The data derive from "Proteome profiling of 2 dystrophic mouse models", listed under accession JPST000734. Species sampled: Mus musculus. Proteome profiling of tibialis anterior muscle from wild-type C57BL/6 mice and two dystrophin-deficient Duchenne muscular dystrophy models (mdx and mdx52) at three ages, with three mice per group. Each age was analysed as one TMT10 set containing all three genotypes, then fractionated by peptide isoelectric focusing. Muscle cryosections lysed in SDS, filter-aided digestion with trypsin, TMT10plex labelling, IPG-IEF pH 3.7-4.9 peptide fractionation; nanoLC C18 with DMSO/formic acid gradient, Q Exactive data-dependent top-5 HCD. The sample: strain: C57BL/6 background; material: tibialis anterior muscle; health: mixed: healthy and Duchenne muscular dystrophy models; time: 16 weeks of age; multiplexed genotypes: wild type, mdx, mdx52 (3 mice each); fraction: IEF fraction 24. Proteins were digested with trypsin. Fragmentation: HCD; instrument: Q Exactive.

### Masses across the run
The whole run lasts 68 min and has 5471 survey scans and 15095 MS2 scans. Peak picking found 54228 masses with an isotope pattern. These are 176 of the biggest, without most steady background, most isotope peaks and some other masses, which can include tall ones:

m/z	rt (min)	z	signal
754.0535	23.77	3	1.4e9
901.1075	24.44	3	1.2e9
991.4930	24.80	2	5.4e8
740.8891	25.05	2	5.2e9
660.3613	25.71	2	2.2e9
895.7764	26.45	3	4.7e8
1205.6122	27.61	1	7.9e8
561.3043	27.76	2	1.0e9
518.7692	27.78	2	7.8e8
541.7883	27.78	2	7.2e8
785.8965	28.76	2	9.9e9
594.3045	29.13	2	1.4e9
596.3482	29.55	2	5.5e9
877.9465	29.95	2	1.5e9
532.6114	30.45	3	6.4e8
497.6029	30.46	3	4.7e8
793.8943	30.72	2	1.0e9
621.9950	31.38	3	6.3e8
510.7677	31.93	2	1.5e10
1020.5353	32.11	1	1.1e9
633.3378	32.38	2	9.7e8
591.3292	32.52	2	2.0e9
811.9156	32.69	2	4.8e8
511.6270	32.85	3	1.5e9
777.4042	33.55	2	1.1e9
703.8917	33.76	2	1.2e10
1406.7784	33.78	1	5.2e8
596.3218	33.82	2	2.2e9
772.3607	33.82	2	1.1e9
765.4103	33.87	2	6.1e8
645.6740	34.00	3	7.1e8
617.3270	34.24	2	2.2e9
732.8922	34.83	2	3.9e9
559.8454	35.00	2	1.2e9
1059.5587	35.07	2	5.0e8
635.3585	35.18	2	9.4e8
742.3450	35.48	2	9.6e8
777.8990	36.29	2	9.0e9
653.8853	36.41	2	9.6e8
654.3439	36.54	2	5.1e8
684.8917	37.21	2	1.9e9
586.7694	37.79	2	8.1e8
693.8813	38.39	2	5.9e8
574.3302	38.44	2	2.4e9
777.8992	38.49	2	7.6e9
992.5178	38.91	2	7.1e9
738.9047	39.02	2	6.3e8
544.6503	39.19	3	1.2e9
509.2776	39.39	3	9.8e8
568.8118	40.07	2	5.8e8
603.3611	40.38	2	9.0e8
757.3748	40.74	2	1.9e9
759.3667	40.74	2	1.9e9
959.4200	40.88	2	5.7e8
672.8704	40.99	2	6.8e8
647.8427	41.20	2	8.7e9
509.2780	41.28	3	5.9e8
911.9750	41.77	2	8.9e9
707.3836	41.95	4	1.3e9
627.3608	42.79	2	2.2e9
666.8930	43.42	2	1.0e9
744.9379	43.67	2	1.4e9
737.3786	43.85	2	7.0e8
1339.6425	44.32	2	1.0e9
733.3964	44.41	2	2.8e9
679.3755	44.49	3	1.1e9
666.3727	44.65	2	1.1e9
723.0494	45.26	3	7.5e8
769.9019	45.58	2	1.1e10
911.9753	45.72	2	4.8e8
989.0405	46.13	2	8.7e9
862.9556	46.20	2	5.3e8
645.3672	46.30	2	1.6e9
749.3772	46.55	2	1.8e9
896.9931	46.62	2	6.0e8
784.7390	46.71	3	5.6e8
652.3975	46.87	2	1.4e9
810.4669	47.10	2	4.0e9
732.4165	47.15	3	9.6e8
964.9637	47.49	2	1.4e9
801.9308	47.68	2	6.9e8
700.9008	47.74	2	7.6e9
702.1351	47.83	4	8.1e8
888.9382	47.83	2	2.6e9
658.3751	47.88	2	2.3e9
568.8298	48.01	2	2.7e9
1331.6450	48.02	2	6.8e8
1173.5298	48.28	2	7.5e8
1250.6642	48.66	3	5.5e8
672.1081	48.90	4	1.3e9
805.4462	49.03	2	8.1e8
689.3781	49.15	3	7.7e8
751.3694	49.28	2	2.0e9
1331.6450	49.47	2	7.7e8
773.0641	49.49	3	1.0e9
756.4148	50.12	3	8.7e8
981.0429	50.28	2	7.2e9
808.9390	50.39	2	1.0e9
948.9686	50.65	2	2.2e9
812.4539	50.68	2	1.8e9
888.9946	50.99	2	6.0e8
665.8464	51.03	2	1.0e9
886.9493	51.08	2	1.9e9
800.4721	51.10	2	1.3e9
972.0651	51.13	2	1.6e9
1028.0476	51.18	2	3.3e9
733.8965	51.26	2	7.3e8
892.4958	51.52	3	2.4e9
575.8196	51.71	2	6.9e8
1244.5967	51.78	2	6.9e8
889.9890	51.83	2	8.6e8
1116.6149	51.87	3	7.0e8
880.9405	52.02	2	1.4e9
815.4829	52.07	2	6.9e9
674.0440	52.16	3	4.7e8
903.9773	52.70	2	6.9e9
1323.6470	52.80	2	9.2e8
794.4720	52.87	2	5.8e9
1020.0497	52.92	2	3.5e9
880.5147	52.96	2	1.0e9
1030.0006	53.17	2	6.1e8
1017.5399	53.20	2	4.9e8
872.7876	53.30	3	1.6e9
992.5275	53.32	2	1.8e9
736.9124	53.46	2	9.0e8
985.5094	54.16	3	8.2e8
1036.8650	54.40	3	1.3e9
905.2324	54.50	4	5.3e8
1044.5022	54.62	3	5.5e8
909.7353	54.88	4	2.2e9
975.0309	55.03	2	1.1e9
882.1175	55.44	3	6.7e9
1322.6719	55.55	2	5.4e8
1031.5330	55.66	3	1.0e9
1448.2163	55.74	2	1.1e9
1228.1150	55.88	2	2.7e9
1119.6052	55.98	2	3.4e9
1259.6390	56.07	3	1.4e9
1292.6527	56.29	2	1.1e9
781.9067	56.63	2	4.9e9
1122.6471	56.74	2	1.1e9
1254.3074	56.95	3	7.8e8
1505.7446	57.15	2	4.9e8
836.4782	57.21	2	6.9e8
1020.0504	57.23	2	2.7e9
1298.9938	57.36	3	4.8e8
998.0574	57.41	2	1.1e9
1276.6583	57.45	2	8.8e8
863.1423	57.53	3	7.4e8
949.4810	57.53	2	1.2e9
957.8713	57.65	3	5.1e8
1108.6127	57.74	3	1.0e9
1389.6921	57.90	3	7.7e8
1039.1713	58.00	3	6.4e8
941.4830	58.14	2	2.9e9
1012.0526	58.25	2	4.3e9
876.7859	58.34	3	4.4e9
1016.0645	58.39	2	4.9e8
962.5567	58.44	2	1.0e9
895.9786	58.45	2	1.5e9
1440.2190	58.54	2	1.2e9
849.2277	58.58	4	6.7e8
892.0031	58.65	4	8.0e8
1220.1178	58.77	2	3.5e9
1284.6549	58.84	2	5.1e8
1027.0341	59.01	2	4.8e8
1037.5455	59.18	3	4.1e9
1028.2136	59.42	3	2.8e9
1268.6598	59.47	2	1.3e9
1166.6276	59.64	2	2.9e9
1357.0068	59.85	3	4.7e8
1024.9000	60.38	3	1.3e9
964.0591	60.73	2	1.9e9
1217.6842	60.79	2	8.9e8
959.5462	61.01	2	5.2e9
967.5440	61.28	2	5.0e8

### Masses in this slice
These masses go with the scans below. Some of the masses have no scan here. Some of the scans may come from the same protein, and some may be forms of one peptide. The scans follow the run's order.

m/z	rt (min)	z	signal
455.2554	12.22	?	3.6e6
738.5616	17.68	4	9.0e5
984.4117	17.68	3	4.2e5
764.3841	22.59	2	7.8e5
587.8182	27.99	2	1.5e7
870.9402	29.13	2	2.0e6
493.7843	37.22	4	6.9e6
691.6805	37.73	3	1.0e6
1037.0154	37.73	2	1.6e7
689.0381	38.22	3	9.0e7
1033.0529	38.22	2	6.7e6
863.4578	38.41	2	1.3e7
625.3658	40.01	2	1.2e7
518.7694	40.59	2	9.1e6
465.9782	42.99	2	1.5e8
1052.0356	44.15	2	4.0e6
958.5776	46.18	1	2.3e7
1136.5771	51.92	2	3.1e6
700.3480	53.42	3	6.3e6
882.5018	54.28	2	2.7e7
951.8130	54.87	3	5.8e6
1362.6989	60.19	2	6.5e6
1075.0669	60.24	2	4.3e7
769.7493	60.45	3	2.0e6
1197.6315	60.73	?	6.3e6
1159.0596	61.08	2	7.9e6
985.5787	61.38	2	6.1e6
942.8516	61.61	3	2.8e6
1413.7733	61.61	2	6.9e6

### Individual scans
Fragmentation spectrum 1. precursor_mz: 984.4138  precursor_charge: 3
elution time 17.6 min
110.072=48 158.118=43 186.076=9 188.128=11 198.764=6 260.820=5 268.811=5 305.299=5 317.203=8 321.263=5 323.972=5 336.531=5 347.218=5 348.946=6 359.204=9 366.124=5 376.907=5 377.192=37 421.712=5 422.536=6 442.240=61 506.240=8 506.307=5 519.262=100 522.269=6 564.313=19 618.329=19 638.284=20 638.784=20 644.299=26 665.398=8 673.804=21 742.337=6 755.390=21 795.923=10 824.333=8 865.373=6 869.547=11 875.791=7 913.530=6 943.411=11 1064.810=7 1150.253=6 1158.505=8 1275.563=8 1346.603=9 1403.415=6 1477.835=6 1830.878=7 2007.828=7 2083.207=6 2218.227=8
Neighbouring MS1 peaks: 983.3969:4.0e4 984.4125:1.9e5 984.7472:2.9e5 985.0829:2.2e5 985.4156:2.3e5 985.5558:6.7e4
Fragment ions:
359.204  y3 +PSR
506.240  y4 +M[Oxidation]
317.203  b1 +[TMT6plex]-S
519.262  b3 +SD
618.329  b4 +V
755.390  b5 +H
421.712  b6 2+ +S
1275.563  b11
638.284  b11 2+
1346.603  b12 +A
673.804  b12 2+
742.337  b13 2+ +H
865.373  b15 2+ +MD
442.240  y4-CH4SO
644.299  y6-CH4SO
943.411  y9-CH4SO
1158.505  y12-CH4SO
110.072  immonium H
638.784  b11 2+ M+1
First choice: [TMT6plex]-SSDVHSSGSSDAHMDASGPSDSDM[Oxidation]PSR (strong, 90%)

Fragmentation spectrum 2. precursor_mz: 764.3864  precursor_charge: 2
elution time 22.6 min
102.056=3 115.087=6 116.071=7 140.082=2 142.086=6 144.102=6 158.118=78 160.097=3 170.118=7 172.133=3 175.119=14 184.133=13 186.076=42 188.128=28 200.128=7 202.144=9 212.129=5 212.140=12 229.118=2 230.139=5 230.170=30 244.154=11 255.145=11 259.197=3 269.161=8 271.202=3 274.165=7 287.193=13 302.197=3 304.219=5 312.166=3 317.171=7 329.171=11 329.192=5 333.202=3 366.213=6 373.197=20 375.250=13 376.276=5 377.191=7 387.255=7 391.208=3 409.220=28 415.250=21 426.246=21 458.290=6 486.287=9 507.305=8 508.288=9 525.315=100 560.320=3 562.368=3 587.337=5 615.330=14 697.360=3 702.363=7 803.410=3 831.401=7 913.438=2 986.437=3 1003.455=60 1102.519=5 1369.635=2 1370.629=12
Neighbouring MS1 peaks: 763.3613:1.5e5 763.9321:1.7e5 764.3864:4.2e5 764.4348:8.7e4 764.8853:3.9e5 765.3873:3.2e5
Fragment ions:
175.119  y1 +R
329.192  y3 +GP
426.246  y4 +P
525.315  y5 +V
697.360  y7 +GD
913.438  y9 +SE
287.193  b1 +[TMT6plex]-G
415.250  b2 +Q
486.287  b3 +A
615.330  b4 +E
702.363  b5 +S
831.401  b6 +E
1003.455  b8 +GD
1102.519  b9 +V
255.145  y2-NH3
312.166  y3-NH3
409.220  y4-NH3
508.288  y5-NH3
259.197  a1
387.255  a2
458.290  a3
587.337  a4
803.410  a6
102.056  immonium E
230.170  cleaved tag
First choice: [TMT6plex]-GQAESEGDVPGPR (very strong, 99%)

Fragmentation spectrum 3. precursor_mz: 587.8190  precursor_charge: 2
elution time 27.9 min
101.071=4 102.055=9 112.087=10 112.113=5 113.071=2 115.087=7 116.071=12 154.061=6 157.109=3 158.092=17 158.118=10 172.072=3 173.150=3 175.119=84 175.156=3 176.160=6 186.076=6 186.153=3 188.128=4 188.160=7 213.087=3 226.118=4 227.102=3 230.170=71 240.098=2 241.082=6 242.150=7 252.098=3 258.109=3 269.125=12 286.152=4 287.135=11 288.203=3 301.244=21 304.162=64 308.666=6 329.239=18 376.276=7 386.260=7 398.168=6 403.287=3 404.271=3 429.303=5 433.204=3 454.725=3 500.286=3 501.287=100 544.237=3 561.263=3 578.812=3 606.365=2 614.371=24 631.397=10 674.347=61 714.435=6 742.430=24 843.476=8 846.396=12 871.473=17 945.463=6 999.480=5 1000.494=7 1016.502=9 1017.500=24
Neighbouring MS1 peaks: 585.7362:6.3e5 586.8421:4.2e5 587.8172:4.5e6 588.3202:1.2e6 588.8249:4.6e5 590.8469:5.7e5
Fragment ions:
175.119  y1 +R
304.162  y2 +E
433.204  y3 +E
561.263  y4 +Q
674.347  y5 +L
846.396  y7 +GD
329.239  b1 +[TMT6plex]-V
386.260  b2 +G
501.287  b3 +D
614.371  b4 +L
742.430  b5 +Q
871.473  b6 +E
157.109  y1-H2O
158.092  y1-NH3
286.152  y2-H2O
287.135  y2-NH3
544.237  y4-NH3
301.244  a1
714.435  a5
843.476  a6
578.812  parent-H2O 2+
240.098  QE-H2O internal
242.150  LQ internal
258.109  QE internal
101.071  immonium Q
102.055  immonium E
112.087  immonium R-NH3
230.170  cleaved tag
First choice: [TMT6plex]-VGDLQEER (very strong, 99%)

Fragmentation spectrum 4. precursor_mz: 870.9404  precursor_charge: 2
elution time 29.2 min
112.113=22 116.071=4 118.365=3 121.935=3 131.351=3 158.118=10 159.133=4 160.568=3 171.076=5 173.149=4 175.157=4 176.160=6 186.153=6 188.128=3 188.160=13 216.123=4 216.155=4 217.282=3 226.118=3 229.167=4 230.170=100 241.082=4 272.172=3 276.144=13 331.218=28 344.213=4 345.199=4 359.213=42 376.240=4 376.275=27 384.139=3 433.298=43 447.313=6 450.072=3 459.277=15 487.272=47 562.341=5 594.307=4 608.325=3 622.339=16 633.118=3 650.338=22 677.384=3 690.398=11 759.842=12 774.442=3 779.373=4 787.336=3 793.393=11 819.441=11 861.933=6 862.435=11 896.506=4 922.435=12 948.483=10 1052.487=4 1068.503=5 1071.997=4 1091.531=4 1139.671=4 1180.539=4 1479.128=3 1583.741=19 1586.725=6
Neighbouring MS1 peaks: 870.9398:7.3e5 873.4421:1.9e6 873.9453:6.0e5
Fragment ions:
376.275  y1 +K[TMT6plex]
433.298  y2 +G
562.341  y3 +E
690.398  y4 +Q
819.441  y5 +E
948.483  y6 +E
359.213  b1 +[TMT6plex]-E
487.272  b2 +Q
650.338  b3 +Y
793.393  b4 +E[Methyl]
922.435  b5 +E
331.218  a1
459.277  a2
622.339  a3
861.933  parent-H2O 2+
230.170  cleaved tag
862.435  parent-H2O 2+ M+1
First choice: [TMT6plex]-EQYE[Methyl]EEQEGK[TMT6plex] (strong, 90%)

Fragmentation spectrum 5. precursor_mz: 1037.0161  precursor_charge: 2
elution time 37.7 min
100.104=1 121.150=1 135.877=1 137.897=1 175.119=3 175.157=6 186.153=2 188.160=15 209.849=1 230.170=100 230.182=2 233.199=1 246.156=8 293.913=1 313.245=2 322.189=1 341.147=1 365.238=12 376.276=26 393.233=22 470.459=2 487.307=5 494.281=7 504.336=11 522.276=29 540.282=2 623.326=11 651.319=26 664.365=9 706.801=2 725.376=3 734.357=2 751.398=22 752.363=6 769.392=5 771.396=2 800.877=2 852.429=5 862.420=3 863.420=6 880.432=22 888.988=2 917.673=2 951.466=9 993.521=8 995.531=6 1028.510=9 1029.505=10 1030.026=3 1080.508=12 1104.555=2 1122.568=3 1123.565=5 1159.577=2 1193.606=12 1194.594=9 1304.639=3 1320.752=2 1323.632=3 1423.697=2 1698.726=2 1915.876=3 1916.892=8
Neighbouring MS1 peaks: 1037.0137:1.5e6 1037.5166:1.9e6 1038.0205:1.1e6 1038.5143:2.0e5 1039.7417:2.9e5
Fragment ions:
376.276  y1 +K[TMT6plex]
504.336  y2 +Q
664.365  y3 +C[Carbamidomethyl]
751.398  y4 +S
993.521  y6 +LE
1122.568  y7 +E
393.233  b1 +[TMT6plex]-Y
522.276  b2 +E
651.319  b3 +E
752.363  b4 +T
880.432  b5 +Q
951.466  b6 +A
1080.508  b7 +E
487.307  y2-NH3
863.420  y5-NH3
1104.555  y7-H2O
734.357  b4-H2O
862.420  b5-H2O
365.238  a1
494.281  a2
623.326  a3
852.429  a5
1028.510  parent-NH3 2+
230.170  cleaved tag
First choice: [TMT6plex]-YEETQAELESC[Carbamidomethyl]QK[TMT6plex] (very strong, 99%)

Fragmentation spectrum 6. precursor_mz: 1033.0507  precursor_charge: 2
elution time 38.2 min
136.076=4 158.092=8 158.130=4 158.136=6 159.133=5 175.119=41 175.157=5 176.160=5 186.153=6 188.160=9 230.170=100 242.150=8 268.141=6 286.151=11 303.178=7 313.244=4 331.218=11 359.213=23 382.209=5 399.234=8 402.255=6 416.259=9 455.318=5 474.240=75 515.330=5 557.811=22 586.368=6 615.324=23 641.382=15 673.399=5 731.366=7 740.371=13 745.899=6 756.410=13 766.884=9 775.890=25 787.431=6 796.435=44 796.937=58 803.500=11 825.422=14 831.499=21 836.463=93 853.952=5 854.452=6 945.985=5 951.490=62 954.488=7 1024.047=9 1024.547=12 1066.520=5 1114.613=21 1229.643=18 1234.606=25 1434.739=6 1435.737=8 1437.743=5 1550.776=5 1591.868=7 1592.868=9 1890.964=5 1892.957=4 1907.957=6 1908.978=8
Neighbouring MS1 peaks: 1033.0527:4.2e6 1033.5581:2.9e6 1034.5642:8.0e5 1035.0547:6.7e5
Fragment ions:
175.119  y1 +R
303.178  y2 +Q
416.259  y3 +L
515.330  y4 +V
586.368  y5 +A
673.399  y6 +S
836.463  y7 +Y
951.490  y8 +D
1066.520  y9 +D
1234.606  y11 +PA
1591.868  y12 +K[TMT6plex]
796.435  y12 2+
853.952  y13 2+ +D
359.213  b1 +[TMT6plex]-E
474.240  b2 +D
831.499  b3 +K[TMT6plex]
1114.613  b6 +PAD
1229.643  b7 +D
615.324  b7 2+
740.371  b9 2+ +YS
1550.776  b10 +A
775.890  b10 2+
825.422  b11 2+ +V
158.092  y1-NH3
286.151  y2-NH3
399.234  y3-NH3
787.431  y12-H2O 2+
731.366  b9-H2O 2+
766.884  b10-H2O 2+
331.218  a1
803.500  a3
1024.047  parent-H2O 2+
1024.547  parent-NH3 2+
242.150  LQ internal
455.318  K[TMT6plex]P internal
641.382  DK[TMT6plex]PA internal
136.076  immonium Y
230.170  cleaved tag
796.937  y12 2+ M+1
854.452  y13 2+ M+1
1592.868  y12 M+1
First choice: [TMT6plex]-EDK[TMT6plex]PADDYSAVLQR (very strong, 99%)

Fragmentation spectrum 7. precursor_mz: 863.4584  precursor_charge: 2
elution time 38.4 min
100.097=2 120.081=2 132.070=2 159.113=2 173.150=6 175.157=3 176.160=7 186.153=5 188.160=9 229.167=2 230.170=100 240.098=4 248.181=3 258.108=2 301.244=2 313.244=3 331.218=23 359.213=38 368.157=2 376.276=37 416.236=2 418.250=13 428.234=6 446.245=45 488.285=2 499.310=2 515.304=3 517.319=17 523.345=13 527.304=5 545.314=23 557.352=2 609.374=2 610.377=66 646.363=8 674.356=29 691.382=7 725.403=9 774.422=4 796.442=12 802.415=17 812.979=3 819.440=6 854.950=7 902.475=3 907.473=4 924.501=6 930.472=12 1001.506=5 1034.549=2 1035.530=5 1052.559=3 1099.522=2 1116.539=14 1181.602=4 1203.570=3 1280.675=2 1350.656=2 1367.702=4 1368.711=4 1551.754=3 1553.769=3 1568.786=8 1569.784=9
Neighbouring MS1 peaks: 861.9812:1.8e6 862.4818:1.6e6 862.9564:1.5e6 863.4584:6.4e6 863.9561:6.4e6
Fragment ions:
376.276  y1 +K[TMT6plex]
523.345  y2 +F
610.377  y3 +S
725.403  y4 +D
796.442  y5 +A
924.501  y6 +Q
1052.559  y7 +Q
1181.602  y8 +E
1280.675  y9 +V
1367.702  y10 +S
359.213  b1 +[TMT6plex]-E
446.245  b2 +S
545.314  b3 +V
674.356  b4 +E
802.415  b5 +Q
930.472  b6 +Q
1001.506  b7 +A
1116.539  b8 +D
1203.570  b9 +S
907.473  y6-NH3
1034.549  y7-H2O
1035.530  y7-NH3
428.234  b2-H2O
527.304  b3-H2O
1099.522  b8-NH3
331.218  a1
418.250  a2
517.319  a3
646.363  a4
774.422  a5
902.475  a6
854.950  parent-NH3 2+
240.098  EQ-H2O internal
258.108  EQ internal
120.081  immonium F
230.170  cleaved tag
1368.711  y10 M+1
First choice: [TMT6plex]-ESVEQQADSFK[TMT6plex] (very strong, 99%)

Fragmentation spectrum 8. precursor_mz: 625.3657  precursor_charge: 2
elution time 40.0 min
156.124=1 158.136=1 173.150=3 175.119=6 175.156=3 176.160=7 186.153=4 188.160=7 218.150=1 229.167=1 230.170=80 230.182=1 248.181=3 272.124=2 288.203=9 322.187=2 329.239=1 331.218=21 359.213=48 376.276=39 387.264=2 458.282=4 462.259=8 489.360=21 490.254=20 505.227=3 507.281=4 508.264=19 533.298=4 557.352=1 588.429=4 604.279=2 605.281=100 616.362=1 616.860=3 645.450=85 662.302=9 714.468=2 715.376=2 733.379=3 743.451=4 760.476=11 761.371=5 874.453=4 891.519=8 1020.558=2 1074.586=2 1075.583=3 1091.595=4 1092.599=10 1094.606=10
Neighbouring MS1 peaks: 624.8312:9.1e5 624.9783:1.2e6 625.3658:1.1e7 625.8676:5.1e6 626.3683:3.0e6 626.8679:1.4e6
Fragment ions:
376.276  y1 +K[TMT6plex]
489.360  y2 +L
588.429  y3 +V
645.450  y4 +G
760.476  y5 +D
891.519  y6 +M
359.213  b1 +[TMT6plex]-E
490.254  b2 +M
605.281  b3 +D
662.302  b4 +G
761.371  b5 +V
874.453  b6 +L
743.451  y5-NH3
331.218  a1
462.259  a2
733.379  a5
616.362  parent-H2O 2+
272.124  DGV internal
230.170  cleaved tag
First choice: [TMT6plex]-EMDGVLK[TMT6plex] (weak, 40%); or [TMT6plex]-MEDGVLK[TMT6plex] (very weak, 30%)
Two adjacent residues could be the other way round.

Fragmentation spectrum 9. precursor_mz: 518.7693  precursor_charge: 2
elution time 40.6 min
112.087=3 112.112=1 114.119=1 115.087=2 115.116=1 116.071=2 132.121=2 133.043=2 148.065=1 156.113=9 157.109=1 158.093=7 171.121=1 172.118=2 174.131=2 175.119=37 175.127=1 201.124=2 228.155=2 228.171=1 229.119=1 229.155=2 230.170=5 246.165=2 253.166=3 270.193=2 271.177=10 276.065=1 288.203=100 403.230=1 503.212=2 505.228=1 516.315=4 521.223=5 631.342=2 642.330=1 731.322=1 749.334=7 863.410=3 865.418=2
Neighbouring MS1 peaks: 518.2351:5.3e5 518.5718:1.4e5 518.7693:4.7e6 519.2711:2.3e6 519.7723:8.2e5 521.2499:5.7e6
Fragment ions:
175.119  y1 +R
288.203  y2 +I
403.230  y3 +D
749.334  b5
157.109  y1-H2O
158.093  y1-NH3
270.193  y2-H2O
271.177  y2-NH3
731.322  b5-H2O
201.124  DI-CO internal
229.119  DI internal
112.087  immonium R-NH3
230.170  cleaved tag
First choice: [TMT6plex]-DAM[Oxidation]ADIR (strong, 90%)

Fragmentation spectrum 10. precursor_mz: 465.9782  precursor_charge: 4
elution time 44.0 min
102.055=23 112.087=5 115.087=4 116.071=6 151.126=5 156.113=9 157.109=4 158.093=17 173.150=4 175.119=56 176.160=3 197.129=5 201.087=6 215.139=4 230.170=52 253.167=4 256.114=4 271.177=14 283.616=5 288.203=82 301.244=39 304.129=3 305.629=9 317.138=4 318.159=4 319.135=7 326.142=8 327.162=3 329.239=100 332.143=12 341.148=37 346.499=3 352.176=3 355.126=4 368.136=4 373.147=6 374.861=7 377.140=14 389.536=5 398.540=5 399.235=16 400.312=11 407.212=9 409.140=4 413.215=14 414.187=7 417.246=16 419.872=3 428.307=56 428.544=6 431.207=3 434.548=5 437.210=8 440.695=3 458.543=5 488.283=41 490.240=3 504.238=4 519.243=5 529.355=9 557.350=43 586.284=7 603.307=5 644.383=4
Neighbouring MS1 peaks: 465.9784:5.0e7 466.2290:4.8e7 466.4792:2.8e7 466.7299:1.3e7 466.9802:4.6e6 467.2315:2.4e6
Fragment ions: none
First choice: unknown

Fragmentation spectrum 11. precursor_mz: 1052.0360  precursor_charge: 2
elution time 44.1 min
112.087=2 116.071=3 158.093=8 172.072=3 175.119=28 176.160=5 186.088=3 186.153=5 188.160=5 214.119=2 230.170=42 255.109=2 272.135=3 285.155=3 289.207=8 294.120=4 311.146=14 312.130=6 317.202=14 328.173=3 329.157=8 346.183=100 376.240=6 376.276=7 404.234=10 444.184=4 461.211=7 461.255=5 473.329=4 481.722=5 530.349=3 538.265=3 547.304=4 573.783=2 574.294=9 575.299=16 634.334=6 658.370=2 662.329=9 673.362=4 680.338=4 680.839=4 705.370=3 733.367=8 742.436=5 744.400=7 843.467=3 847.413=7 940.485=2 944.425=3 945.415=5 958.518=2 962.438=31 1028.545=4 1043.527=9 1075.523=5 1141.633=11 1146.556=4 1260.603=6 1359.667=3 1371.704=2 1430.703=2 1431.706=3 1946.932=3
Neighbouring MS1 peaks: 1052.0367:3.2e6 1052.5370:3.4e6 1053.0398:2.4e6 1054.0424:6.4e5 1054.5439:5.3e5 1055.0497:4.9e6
Fragment ions:
175.119  y1 +R
346.183  y3 +GN
461.211  y4 +D
574.294  y5 +I
673.362  y6 +V
744.400  y7 +A
843.467  y8 +V
1028.545  y10 +AN
1141.633  y11 +L
317.202  b1 +[TMT6plex]-S
404.234  b2 +S
461.255  b3 +G
575.299  b4 +N
662.329  b5 +S
733.367  b6 +A
847.413  b7 +N
962.438  b8 +D
1075.523  b9 +L
1146.556  b10 +A
1260.603  b11 +N
1359.667  b12 +V
1430.703  b13 +A
158.093  y1-NH3
272.135  y2-NH3
328.173  y3-H2O
329.157  y3-NH3
444.184  y4-NH3
940.485  y9-NH3
944.425  b8-H2O
945.415  b8-NH3
289.207  a1
376.240  a2
547.304  a4
634.334  a5
705.370  a6
1043.527  parent-NH3 2+
172.072  GN internal
186.088  AN internal
214.119  NV internal
285.155  ANV internal
112.087  immonium R-NH3
230.170  cleaved tag
First choice: [TMT6plex]-SSGNSANDLANVAVIDGNR (very strong, 99%)

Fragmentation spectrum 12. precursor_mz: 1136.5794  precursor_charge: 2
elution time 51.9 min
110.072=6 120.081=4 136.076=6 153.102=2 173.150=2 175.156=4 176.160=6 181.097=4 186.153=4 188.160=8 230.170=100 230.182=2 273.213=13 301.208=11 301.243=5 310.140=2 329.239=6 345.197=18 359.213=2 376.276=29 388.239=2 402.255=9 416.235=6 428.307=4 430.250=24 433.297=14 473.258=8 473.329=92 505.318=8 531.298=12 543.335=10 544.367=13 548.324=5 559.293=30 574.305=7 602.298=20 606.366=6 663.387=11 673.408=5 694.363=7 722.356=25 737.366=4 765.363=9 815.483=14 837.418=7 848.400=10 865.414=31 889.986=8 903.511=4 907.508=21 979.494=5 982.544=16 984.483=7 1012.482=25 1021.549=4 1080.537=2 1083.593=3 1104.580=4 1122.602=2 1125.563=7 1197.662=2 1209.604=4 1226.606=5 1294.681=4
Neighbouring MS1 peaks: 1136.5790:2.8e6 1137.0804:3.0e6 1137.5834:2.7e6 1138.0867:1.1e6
Fragment ions:
376.276  y1 +K[TMT6plex]
473.329  y2 +P
544.367  y3 +A
673.408  y4 +E
301.208  b1 +[TMT6plex]-A
430.250  b2 +E
559.293  b3 +E
722.356  b4 +Y
865.414  b5 +E[Methyl]
1012.482  b6 +F
1125.563  b7 +L
1226.606  b8 +T
982.544  y7-CH4SO
1083.593  y8-CH4SO
273.213  a1
402.255  a2
531.298  a3
694.363  a4
837.418  a5
984.483  a6
1104.580  parent-CH4SO 2+
120.081  immonium F
136.076  immonium Y
230.170  cleaved tag
First choice: [TMT6plex]-AEEYE[Methyl]FLTPM[Oxidation]EEAPK[TMT6plex] (strong, 85%); or [TMT6plex]-AEEYE[Methyl]FLTP[Oxidation]MEEAPK[TMT6plex] (very weak, 5%)
The doubt is over which residue is modified.

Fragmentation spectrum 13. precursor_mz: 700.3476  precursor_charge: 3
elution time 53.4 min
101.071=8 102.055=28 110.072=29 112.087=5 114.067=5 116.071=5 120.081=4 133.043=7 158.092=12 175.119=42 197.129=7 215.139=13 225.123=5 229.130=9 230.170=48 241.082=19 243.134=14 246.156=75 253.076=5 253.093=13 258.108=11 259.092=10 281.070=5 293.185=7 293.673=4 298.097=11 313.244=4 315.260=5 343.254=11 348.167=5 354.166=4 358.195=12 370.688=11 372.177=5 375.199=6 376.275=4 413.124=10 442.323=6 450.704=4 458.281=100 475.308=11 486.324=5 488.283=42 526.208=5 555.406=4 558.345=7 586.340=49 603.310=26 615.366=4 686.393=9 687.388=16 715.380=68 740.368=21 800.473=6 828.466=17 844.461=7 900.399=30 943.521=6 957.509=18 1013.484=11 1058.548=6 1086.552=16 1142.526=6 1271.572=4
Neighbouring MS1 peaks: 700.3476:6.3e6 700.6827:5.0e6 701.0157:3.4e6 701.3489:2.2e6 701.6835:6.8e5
Fragment ions:
175.119  y1 +R
246.156  y2 +A
375.199  y3 +E
488.283  y4 +L
603.310  y5 +D
740.368  y6 +H
370.688  y6 2+
900.399  y7 +C[Carbamidomethyl]
450.704  y7 2+
1013.484  y8 +I
1142.526  y9 +E
1271.572  y10 +E
458.281  b1 +[TMT6plex]-K[Succinyl]
586.340  b2 +Q
293.673  b2 2+
715.380  b3 +E
358.195  b3 2+
828.466  b4 +L
957.509  b5 +E
1086.552  b6 +E
158.092  y1-NH3
229.130  y2-NH3
558.345  a2
687.388  a3
800.473  a4
215.139  EL-CO internal
225.123  EL-H2O internal
241.082  EE-H2O internal
243.134  EL internal
253.093  HD internal
258.108  QE internal
259.092  EE internal
298.097  C[Carbamidomethyl]H internal
354.166  ELE-H2O internal
372.177  ELE internal
413.124  C[Carbamidomethyl]HD internal
526.208  IC[Carbamidomethyl]HD internal
101.071  immonium Q
102.055  immonium E
110.072  immonium H
112.087  immonium R-NH3
133.043  immonium C(cam)
230.170  cleaved tag
First choice: [TMT6plex]-K[Succinyl]QELEEIC[Carbamidomethyl]HDLEAR (strong, 90%)

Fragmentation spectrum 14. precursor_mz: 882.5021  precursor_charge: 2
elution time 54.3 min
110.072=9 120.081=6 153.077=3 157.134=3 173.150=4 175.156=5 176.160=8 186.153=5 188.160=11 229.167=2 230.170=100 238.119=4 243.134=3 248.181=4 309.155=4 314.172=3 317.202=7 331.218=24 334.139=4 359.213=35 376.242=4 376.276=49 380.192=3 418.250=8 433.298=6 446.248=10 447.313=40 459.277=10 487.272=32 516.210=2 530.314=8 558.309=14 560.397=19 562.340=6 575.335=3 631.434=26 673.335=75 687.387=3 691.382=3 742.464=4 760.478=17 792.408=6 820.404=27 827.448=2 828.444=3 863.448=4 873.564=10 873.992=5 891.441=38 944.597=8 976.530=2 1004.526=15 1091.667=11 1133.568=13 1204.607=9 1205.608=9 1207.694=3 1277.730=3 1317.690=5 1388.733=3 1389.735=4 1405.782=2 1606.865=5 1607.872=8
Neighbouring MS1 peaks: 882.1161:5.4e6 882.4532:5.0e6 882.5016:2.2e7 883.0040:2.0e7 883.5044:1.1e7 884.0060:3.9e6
Fragment ions:
376.276  y1 +K[TMT6plex]
447.313  y2 +A
560.397  y3 +L
631.434  y4 +A
760.478  y5 +E
873.564  y6 +I
944.597  y7 +A
1091.667  y8 +F
1277.730  y10 +AD
1405.782  y11 +Q
359.213  b1 +[TMT6plex]-E
487.272  b2 +Q
558.309  b3 +A
673.335  b4 +D
820.404  b5 +F
891.441  b6 +A
1004.526  b7 +I
1133.568  b8 +E
1204.607  b9 +A
1317.690  b10 +L
1388.733  b11 +A
742.464  y5-H2O
331.218  a1
459.277  a2
530.314  a3
792.408  a5
863.448  a6
976.530  a7
873.992  parent-NH3 2+
243.134  IE internal
314.172  AIE internal
334.139  ADF internal
120.081  immonium F
230.170  cleaved tag
1205.608  b9 M+1
1389.735  b11 M+1
First choice: [TMT6plex]-EQADFAIEALAK[TMT6plex] (moderate, 70%); or [TMT6plex]-EQADFALEALAK[TMT6plex] (very weak, 25%)
I/L variants: identical fragment masses.
Looks chimeric with: [TMT6plex]-SELQASLEEAEASLEHEEGK[TMT6plex] (3+, m/z 882.12): y2 433.298, b2 446.248, y3 562.340, b4 687.387, y4 691.382, y5 828.444

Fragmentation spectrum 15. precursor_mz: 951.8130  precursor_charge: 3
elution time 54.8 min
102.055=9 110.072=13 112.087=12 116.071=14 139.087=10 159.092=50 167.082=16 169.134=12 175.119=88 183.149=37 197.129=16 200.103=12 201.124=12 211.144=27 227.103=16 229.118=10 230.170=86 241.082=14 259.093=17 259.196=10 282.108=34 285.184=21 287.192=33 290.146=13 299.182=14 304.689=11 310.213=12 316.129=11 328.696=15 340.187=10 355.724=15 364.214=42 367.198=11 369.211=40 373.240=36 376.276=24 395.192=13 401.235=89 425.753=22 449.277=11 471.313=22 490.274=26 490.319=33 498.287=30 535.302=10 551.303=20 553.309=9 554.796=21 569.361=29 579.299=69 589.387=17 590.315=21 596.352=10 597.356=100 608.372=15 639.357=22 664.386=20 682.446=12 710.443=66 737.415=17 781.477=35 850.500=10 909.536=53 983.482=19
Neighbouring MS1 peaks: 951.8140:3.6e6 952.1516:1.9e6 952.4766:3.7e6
Fragment ions:
175.119  y1 +R
290.146  y2 +D
328.696  y5 2+ +PLR
364.214  y6 2+ +A
579.299  y10 2+
287.192  b1 +[TMT6plex]-G
401.235  b2 +N
498.287  b3 +P
597.356  b4 +V
710.443  b5 +I
781.477  b6 +A
909.536  b7 +Q
639.357  y5-NH3
259.196  a1
373.240  a2
569.361  a4
682.446  a5
169.134  PV-CO internal
183.149  PL-CO internal
197.129  PV internal
200.103  AQ internal
201.124  EV-CO internal
211.144  PL internal
229.118  EV internal
241.082  EE-H2O internal
259.093  EE internal
310.213  PVI internal
316.129  WE internal
102.055  immonium E
112.087  immonium R-NH3
159.092  immonium W
230.170  cleaved tag
First choice: [TMT6plex]-GNPVIAQWEEVEDASE[Methyl]EAPLRDR (weak, 40%); or [TMT6plex]-GNPVIAQWEEVEDASEE[Methyl]APLRDR (weak, 40%)
The doubt is over which residue is modified.

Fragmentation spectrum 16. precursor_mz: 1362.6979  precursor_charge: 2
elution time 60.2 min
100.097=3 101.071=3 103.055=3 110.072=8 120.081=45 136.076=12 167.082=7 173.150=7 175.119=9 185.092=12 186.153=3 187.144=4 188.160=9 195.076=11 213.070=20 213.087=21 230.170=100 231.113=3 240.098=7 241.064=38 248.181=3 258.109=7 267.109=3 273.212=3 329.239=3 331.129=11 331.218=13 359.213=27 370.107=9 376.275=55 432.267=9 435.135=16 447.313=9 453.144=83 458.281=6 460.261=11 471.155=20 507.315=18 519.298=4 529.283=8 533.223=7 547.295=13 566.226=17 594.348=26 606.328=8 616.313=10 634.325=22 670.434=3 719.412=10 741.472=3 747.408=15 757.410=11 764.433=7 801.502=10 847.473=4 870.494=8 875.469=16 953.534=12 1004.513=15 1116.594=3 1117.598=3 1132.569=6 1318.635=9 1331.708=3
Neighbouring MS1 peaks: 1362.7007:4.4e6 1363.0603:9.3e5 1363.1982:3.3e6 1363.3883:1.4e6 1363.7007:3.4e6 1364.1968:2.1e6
Fragment ions:
376.275  y1 +K[TMT6plex]
507.315  y2 +M
594.348  y3 +S
757.410  y4 +Y
870.494  y5 +L
359.213  b1 +[TMT6plex]-E
460.261  b2 +T
547.295  b3 +S
634.325  b4 +S
747.408  b5 +L
875.469  b6 +Q
1004.513  b7 +E
1132.569  b8 +Q
1318.635  b10 +AD
953.534  y6-CH4SO
1116.594  y7-CH4SO
529.283  b3-H2O
616.313  b4-H2O
331.218  a1
432.267  a2
519.298  a3
606.328  a4
719.412  a5
847.473  a6
101.071  immonium Q
136.076  immonium Y
230.170  cleaved tag
1117.598  y7-CH4SO M+1
First choice: [TMT6plex]-ETSSLQEQADILYM[Oxidation]LYSMK[TMT6plex] (very strong, 99%)

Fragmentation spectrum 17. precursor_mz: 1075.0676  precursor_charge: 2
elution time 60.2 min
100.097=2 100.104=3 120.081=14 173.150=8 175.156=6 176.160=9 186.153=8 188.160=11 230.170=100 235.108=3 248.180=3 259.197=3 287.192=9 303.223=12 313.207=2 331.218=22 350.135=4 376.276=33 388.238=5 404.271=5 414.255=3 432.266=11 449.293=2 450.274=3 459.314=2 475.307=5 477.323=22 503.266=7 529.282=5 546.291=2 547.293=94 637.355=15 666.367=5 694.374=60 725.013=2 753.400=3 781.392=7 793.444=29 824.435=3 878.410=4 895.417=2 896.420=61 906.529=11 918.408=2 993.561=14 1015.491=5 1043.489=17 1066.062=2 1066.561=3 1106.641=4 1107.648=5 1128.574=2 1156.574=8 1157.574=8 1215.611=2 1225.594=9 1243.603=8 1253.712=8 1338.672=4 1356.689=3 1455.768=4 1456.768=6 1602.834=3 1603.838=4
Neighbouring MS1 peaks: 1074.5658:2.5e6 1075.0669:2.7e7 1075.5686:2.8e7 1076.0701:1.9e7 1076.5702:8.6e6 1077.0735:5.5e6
Fragment ions:
376.276  y1 +K[TMT6plex]
477.323  y2 +T
637.355  y3 +C[Carbamidomethyl]
793.444  y5 +VG
906.529  y6 +I
993.561  y7 +S
1106.641  y8 +L
1253.712  y9 +F
1602.834  y12 +FSD
331.218  b1 +[TMT6plex]-T
432.266  b2 +T
547.293  b3 +D
781.392  b5 +FS
896.420  b6 +D
1043.489  b7 +F
1156.574  b8 +L
1243.603  b9 +S
1356.689  b10 +I
1455.768  b11 +V
459.314  y2-H2O
414.255  b2-H2O
529.282  b3-H2O
878.410  b6-H2O
1225.594  b9-H2O
1338.672  b10-H2O
303.223  a1
404.271  a2
753.400  a5
1015.491  a7
1128.574  a8
1215.611  a9
1066.062  parent-H2O 2+
1066.561  parent-NH3 2+
235.108  FS internal
350.135  DFS internal
120.081  immonium F
230.170  cleaved tag
1107.648  y8 M+1
1157.574  b8 M+1
1456.768  b11 M+1
1603.838  y12 M+1
First choice: [TMT6plex]-TTDFSDFLSIVGC[Carbamidomethyl]TK[TMT6plex] (very strong, 99%)

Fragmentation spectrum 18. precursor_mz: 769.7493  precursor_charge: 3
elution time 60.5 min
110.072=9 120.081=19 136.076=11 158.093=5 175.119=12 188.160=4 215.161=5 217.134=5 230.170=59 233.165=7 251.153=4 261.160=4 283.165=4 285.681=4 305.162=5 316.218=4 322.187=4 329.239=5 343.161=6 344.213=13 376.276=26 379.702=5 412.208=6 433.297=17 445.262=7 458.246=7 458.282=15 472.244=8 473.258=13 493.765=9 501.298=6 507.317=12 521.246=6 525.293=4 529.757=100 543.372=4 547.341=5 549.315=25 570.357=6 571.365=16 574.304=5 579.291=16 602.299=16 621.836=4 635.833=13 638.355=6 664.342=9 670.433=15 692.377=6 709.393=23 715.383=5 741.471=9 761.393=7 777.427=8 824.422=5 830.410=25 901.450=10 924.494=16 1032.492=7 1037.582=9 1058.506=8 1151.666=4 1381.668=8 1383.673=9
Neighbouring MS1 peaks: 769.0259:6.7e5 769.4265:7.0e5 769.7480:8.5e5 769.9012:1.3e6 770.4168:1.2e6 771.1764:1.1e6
Fragment ions:
175.119  y1 +R
322.187  y2 +F
549.315  y4 +NI
664.342  y5 +D
777.427  y6 +I
924.494  y7 +F
1037.582  y8 +L
501.298  b2 +[TMT6plex]-RD
251.153  b2 2+
379.702  b4 2+ +QE
472.244  b6 2+ +GQ
1058.506  b7 +D
529.757  b7 2+
579.291  b8 2+ +V
635.833  b9 2+ +L
692.377  b10 2+ +L
158.093  y1-NH3
305.162  y2-NH3
521.246  b7-NH3 2+
343.161  QDV internal
120.081  immonium F
230.170  cleaved tag
First choice: [TMT6plex]-RDQEGQDVLLFIDNIFR (very strong, 99%)

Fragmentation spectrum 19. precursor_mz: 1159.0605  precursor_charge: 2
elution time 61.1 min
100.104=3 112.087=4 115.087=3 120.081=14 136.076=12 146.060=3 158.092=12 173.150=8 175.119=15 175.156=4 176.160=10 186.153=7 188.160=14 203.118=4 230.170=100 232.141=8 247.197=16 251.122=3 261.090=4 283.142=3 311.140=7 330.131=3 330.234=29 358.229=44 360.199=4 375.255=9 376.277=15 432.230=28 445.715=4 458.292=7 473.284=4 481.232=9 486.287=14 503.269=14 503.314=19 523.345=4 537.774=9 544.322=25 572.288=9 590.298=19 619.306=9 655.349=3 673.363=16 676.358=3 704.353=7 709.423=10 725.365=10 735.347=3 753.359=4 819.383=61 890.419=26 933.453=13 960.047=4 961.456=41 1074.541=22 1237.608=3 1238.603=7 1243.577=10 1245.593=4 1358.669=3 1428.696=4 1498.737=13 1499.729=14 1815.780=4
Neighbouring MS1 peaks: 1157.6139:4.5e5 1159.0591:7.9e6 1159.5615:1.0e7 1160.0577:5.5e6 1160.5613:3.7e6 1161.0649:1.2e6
Fragment ions:
175.119  y1 +R
232.141  y2 +G
360.199  y3 +Q
473.284  y4 +L
544.322  y5 +A
673.363  y6 +E
933.453  y8 +ME
1243.577  y10 +YF
1498.737  y13 +AAI
358.229  b1 +[TMT6plex]-Q
486.287  b2 +Q
704.353  b3 +W[Dioxidation]
819.383  b4 +D
890.419  b5 +A
961.456  b6 +A
1074.541  b7 +I
1237.608  b8 +Y
158.092  y1-NH3
655.349  y6-H2O
330.234  a1
458.292  a2
676.358  a3
261.090  ME internal
283.142  YF-CO internal
311.140  YF internal
330.131  EEA internal
112.087  immonium R-NH3
120.081  immonium F
136.076  immonium Y
230.170  cleaved tag
1499.729  y13 M+1
First choice: [TMT6plex]-QQW[Dioxidation]DAAIYFMEEALQGR (strong, 90%)

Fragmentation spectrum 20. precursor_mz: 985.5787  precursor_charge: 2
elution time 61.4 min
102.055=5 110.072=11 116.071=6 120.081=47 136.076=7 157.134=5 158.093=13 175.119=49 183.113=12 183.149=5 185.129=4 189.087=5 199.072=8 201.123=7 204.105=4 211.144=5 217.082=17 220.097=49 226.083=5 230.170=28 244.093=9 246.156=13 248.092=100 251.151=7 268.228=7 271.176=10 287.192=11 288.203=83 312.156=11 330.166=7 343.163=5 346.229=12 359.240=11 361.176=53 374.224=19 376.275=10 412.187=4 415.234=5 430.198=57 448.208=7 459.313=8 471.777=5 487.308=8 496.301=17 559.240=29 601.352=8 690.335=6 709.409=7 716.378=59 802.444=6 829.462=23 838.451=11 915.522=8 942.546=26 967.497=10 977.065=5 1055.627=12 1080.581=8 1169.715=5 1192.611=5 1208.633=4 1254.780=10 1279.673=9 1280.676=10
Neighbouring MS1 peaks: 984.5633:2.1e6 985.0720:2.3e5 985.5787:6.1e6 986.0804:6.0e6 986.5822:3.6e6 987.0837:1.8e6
Fragment ions:
175.119  y1 +R
288.203  y2 +L
802.444  y7
915.522  y8 +I
1254.780  y11 +IIL
287.192  b1 +[TMT6plex]-G
374.224  b2 +S
487.308  b3 +I
601.352  b4 +N
716.378  b5 +D
829.462  b6 +I
942.546  b7 +I
1055.627  b8 +L
158.093  y1-NH3
271.176  y2-NH3
346.229  a2
459.313  a3
977.065  parent-NH3 2+
312.156  TDL-H2O internal
330.166  TDL internal
343.163  IND internal
230.170  cleaved tag
First choice: [TMT6plex]-GSINDIILIALNTDLR (very strong, 99%)

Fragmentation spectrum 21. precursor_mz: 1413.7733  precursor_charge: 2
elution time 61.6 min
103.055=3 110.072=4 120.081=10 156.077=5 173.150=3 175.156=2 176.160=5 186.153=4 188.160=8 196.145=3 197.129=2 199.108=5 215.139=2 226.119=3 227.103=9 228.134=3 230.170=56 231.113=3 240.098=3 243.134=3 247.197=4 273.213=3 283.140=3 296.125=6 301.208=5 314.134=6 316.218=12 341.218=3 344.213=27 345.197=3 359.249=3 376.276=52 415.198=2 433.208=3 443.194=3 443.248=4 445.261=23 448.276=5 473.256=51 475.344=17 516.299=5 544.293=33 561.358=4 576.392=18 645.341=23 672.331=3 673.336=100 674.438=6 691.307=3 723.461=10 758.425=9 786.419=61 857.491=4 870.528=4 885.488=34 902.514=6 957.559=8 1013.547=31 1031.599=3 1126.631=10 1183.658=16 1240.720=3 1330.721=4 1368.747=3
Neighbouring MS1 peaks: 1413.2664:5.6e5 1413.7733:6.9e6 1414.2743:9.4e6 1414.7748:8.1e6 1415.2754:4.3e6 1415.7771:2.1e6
Fragment ions:
376.276  y1 +K[TMT6plex]
475.344  y2 +V
576.392  y3 +T
723.461  y4 +F
870.528  y5 +F
957.559  y6 +S
1183.658  y8 +PE
1330.721  y9 +F
344.213  b1 +[TMT6plex]-N
473.256  b2 +E
544.293  b3 +A
673.336  b4 +E
786.419  b5 +L
885.488  b6 +V
1013.547  b7 +Q
1126.631  b8 +L
1368.747  b10 +IE
359.249  y1-NH3
316.218  a1
445.261  a2
516.299  a3
645.341  a4
758.425  a5
857.491  a6
199.108  PE-CO internal
215.139  EL-CO internal
227.103  PE internal
228.134  VQ internal
243.134  EL internal
296.125  PES-H2O internal
314.134  PES internal
341.218  LVQ internal
120.081  immonium F
230.170  cleaved tag
First choice: [TMT6plex]-NEAELVQLIEQFPESFFTVK[TMT6plex] (very strong, 99%)

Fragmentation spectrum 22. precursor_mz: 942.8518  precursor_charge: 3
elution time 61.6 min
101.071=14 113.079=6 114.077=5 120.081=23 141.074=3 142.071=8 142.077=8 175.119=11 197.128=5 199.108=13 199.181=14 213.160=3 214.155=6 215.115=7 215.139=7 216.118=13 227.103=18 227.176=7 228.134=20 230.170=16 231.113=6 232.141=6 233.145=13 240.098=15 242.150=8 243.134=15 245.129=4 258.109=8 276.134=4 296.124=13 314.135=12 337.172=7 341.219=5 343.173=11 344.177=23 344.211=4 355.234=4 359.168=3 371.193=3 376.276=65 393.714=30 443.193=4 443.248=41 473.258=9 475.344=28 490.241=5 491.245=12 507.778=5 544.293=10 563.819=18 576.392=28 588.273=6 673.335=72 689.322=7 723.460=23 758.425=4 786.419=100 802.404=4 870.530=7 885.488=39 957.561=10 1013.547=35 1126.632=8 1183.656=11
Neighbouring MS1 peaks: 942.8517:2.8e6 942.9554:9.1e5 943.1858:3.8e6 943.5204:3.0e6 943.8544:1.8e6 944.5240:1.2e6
Same neutral mass as scan 21, at another charge and at about the same time. The peaks in common include scan 21's b8, y1, y2, y3, y4, y5, y6 and y8.
Fragment ions:
376.276  y1 +K[TMT6plex]
475.344  y2 +V
576.392  y3 +T
723.460  y4 +F
870.530  y5 +F
957.561  y6 +S
1183.656  y8 +PE
344.211  b1 +[TMT6plex]-N
473.258  b2 +E
544.293  b3 +A
673.335  b4 +E
786.419  b5 +L
885.488  b6 +V
1013.547  b7 +Q
1126.632  b8 +L
758.425  a5
199.108  PE-CO internal
199.181  LI-CO internal
213.160  LV internal
214.155  QL-CO internal
215.139  EL-CO internal
227.103  PE internal
227.176  LI internal
228.134  VQ internal
240.098  EQ-H2O internal
242.150  QL internal
243.134  EL internal
245.129  FP internal
258.109  EQ internal
276.134  QF internal
296.124  PES-H2O internal
314.135  PES internal
341.219  LVQ internal
355.234  QLI internal
371.193  IEQ internal
101.071  immonium Q
120.081  immonium F
230.170  cleaved tag
First choice: [TMT6plex]-NEAELVQLIEQFPESFFTVK[TMT6plex] (very strong, 99%)

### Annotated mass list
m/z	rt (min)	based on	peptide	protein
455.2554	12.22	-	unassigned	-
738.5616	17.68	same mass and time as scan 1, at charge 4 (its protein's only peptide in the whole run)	[TMT6plex]-SSDVHSSGSSDAHMDASGPSDSDM[Oxidation]PSR	U2surp (rests on one peptide)
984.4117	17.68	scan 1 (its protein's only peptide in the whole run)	[TMT6plex]-SSDVHSSGSSDAHMDASGPSDSDM[Oxidation]PSR	U2surp (rests on one peptide)
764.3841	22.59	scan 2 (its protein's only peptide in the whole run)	[TMT6plex]-GQAESEGDVPGPR	Cgref1 (rests on one peptide)
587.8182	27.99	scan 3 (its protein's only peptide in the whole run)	[TMT6plex]-VGDLQEER	Acsf3 (rests on one peptide)
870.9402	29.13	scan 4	[TMT6plex]-EQYE[Methyl]EEQEGK[TMT6plex]	Myh8 (or a close relative)
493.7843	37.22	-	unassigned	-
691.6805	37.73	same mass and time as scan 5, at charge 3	[TMT6plex]-YEETQAELESC[Carbamidomethyl]QK[TMT6plex]	Myh8
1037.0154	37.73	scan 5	[TMT6plex]-YEETQAELESC[Carbamidomethyl]QK[TMT6plex]	Myh8
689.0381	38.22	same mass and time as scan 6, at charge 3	[TMT6plex]-EDK[TMT6plex]PADDYSAVLQR	Srl
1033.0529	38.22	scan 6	[TMT6plex]-EDK[TMT6plex]PADDYSAVLQR	Srl
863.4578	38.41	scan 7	[TMT6plex]-ESVEQQADSFK[TMT6plex]	Opa1
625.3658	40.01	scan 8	[TMT6plex]-EMDGVLK[TMT6plex] (only a guess)	-
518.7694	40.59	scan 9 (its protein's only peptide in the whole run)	[TMT6plex]-DAM[Oxidation]ADIR	Ccdc158 (rests on one peptide)
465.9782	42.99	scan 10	unassigned	-
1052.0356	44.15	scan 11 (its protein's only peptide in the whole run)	[TMT6plex]-SSGNSANDLANVAVIDGNR	Elp1 (rests on one peptide)
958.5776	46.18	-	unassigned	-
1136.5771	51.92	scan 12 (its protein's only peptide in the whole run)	[TMT6plex]-AEEYE[Methyl]FLTPM[Oxidation]EEAPK[TMT6plex] (site uncertain)	Arhgdia (rests on one peptide)
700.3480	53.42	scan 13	[TMT6plex]-K[Succinyl]QELEEIC[Carbamidomethyl]HDLEAR	Myh9
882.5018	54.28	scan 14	[TMT6plex]-EQADFAIEALAK[TMT6plex] (I or L uncertain)	Myh9 (or a close relative)
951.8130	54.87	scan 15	[TMT6plex]-GNPVIAQWEEVEDASE[Methyl]EAPLRDR (only a guess)	a variant or close relative of Srl, if the peptide is right
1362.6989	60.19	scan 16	[TMT6plex]-ETSSLQEQADILYM[Oxidation]LYSMK[TMT6plex]	Phka1
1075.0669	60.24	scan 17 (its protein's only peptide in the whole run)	[TMT6plex]-TTDFSDFLSIVGC[Carbamidomethyl]TK[TMT6plex]	Chordc1 (rests on one peptide)
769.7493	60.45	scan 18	[TMT6plex]-RDQEGQDVLLFIDNIFR	Atp5f1b
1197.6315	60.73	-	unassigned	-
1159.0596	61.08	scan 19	[TMT6plex]-QQW[Dioxidation]DAAIYFMEEALQGR	Opa1
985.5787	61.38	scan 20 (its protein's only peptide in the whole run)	[TMT6plex]-GSINDIILIALNTDLR	Tdrd3 (rests on one peptide)
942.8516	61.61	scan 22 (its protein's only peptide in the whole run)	[TMT6plex]-NEAELVQLIEQFPESFFTVK[TMT6plex]	Mterf2 (rests on one peptide)
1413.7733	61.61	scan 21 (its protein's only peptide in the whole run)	[TMT6plex]-NEAELVQLIEQFPESFFTVK[TMT6plex]	Mterf2 (rests on one peptide)

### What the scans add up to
- Scans 4 and 5: 2 peptides of Myosin-8 (Myh8, P13542). These scans cover residues 1348-1357 and 1463-1475 of its 1937 residues. 1 of the peptides could also come from a close relative.
- Scans 7 and 19: 2 peptides of Dynamin-like GTPase OPA1, mitochondrial (Opa1, P58281). These scans cover residues 558-568 and 739-755 of its 960 residues.
- Scans 13 and 14: 2 peptides of Myosin-9 (Myh9, Q8VDD5). These scans cover residues 408-419 and 910-923 of its 1960 residues. 1 of the peptides could also come from a close relative.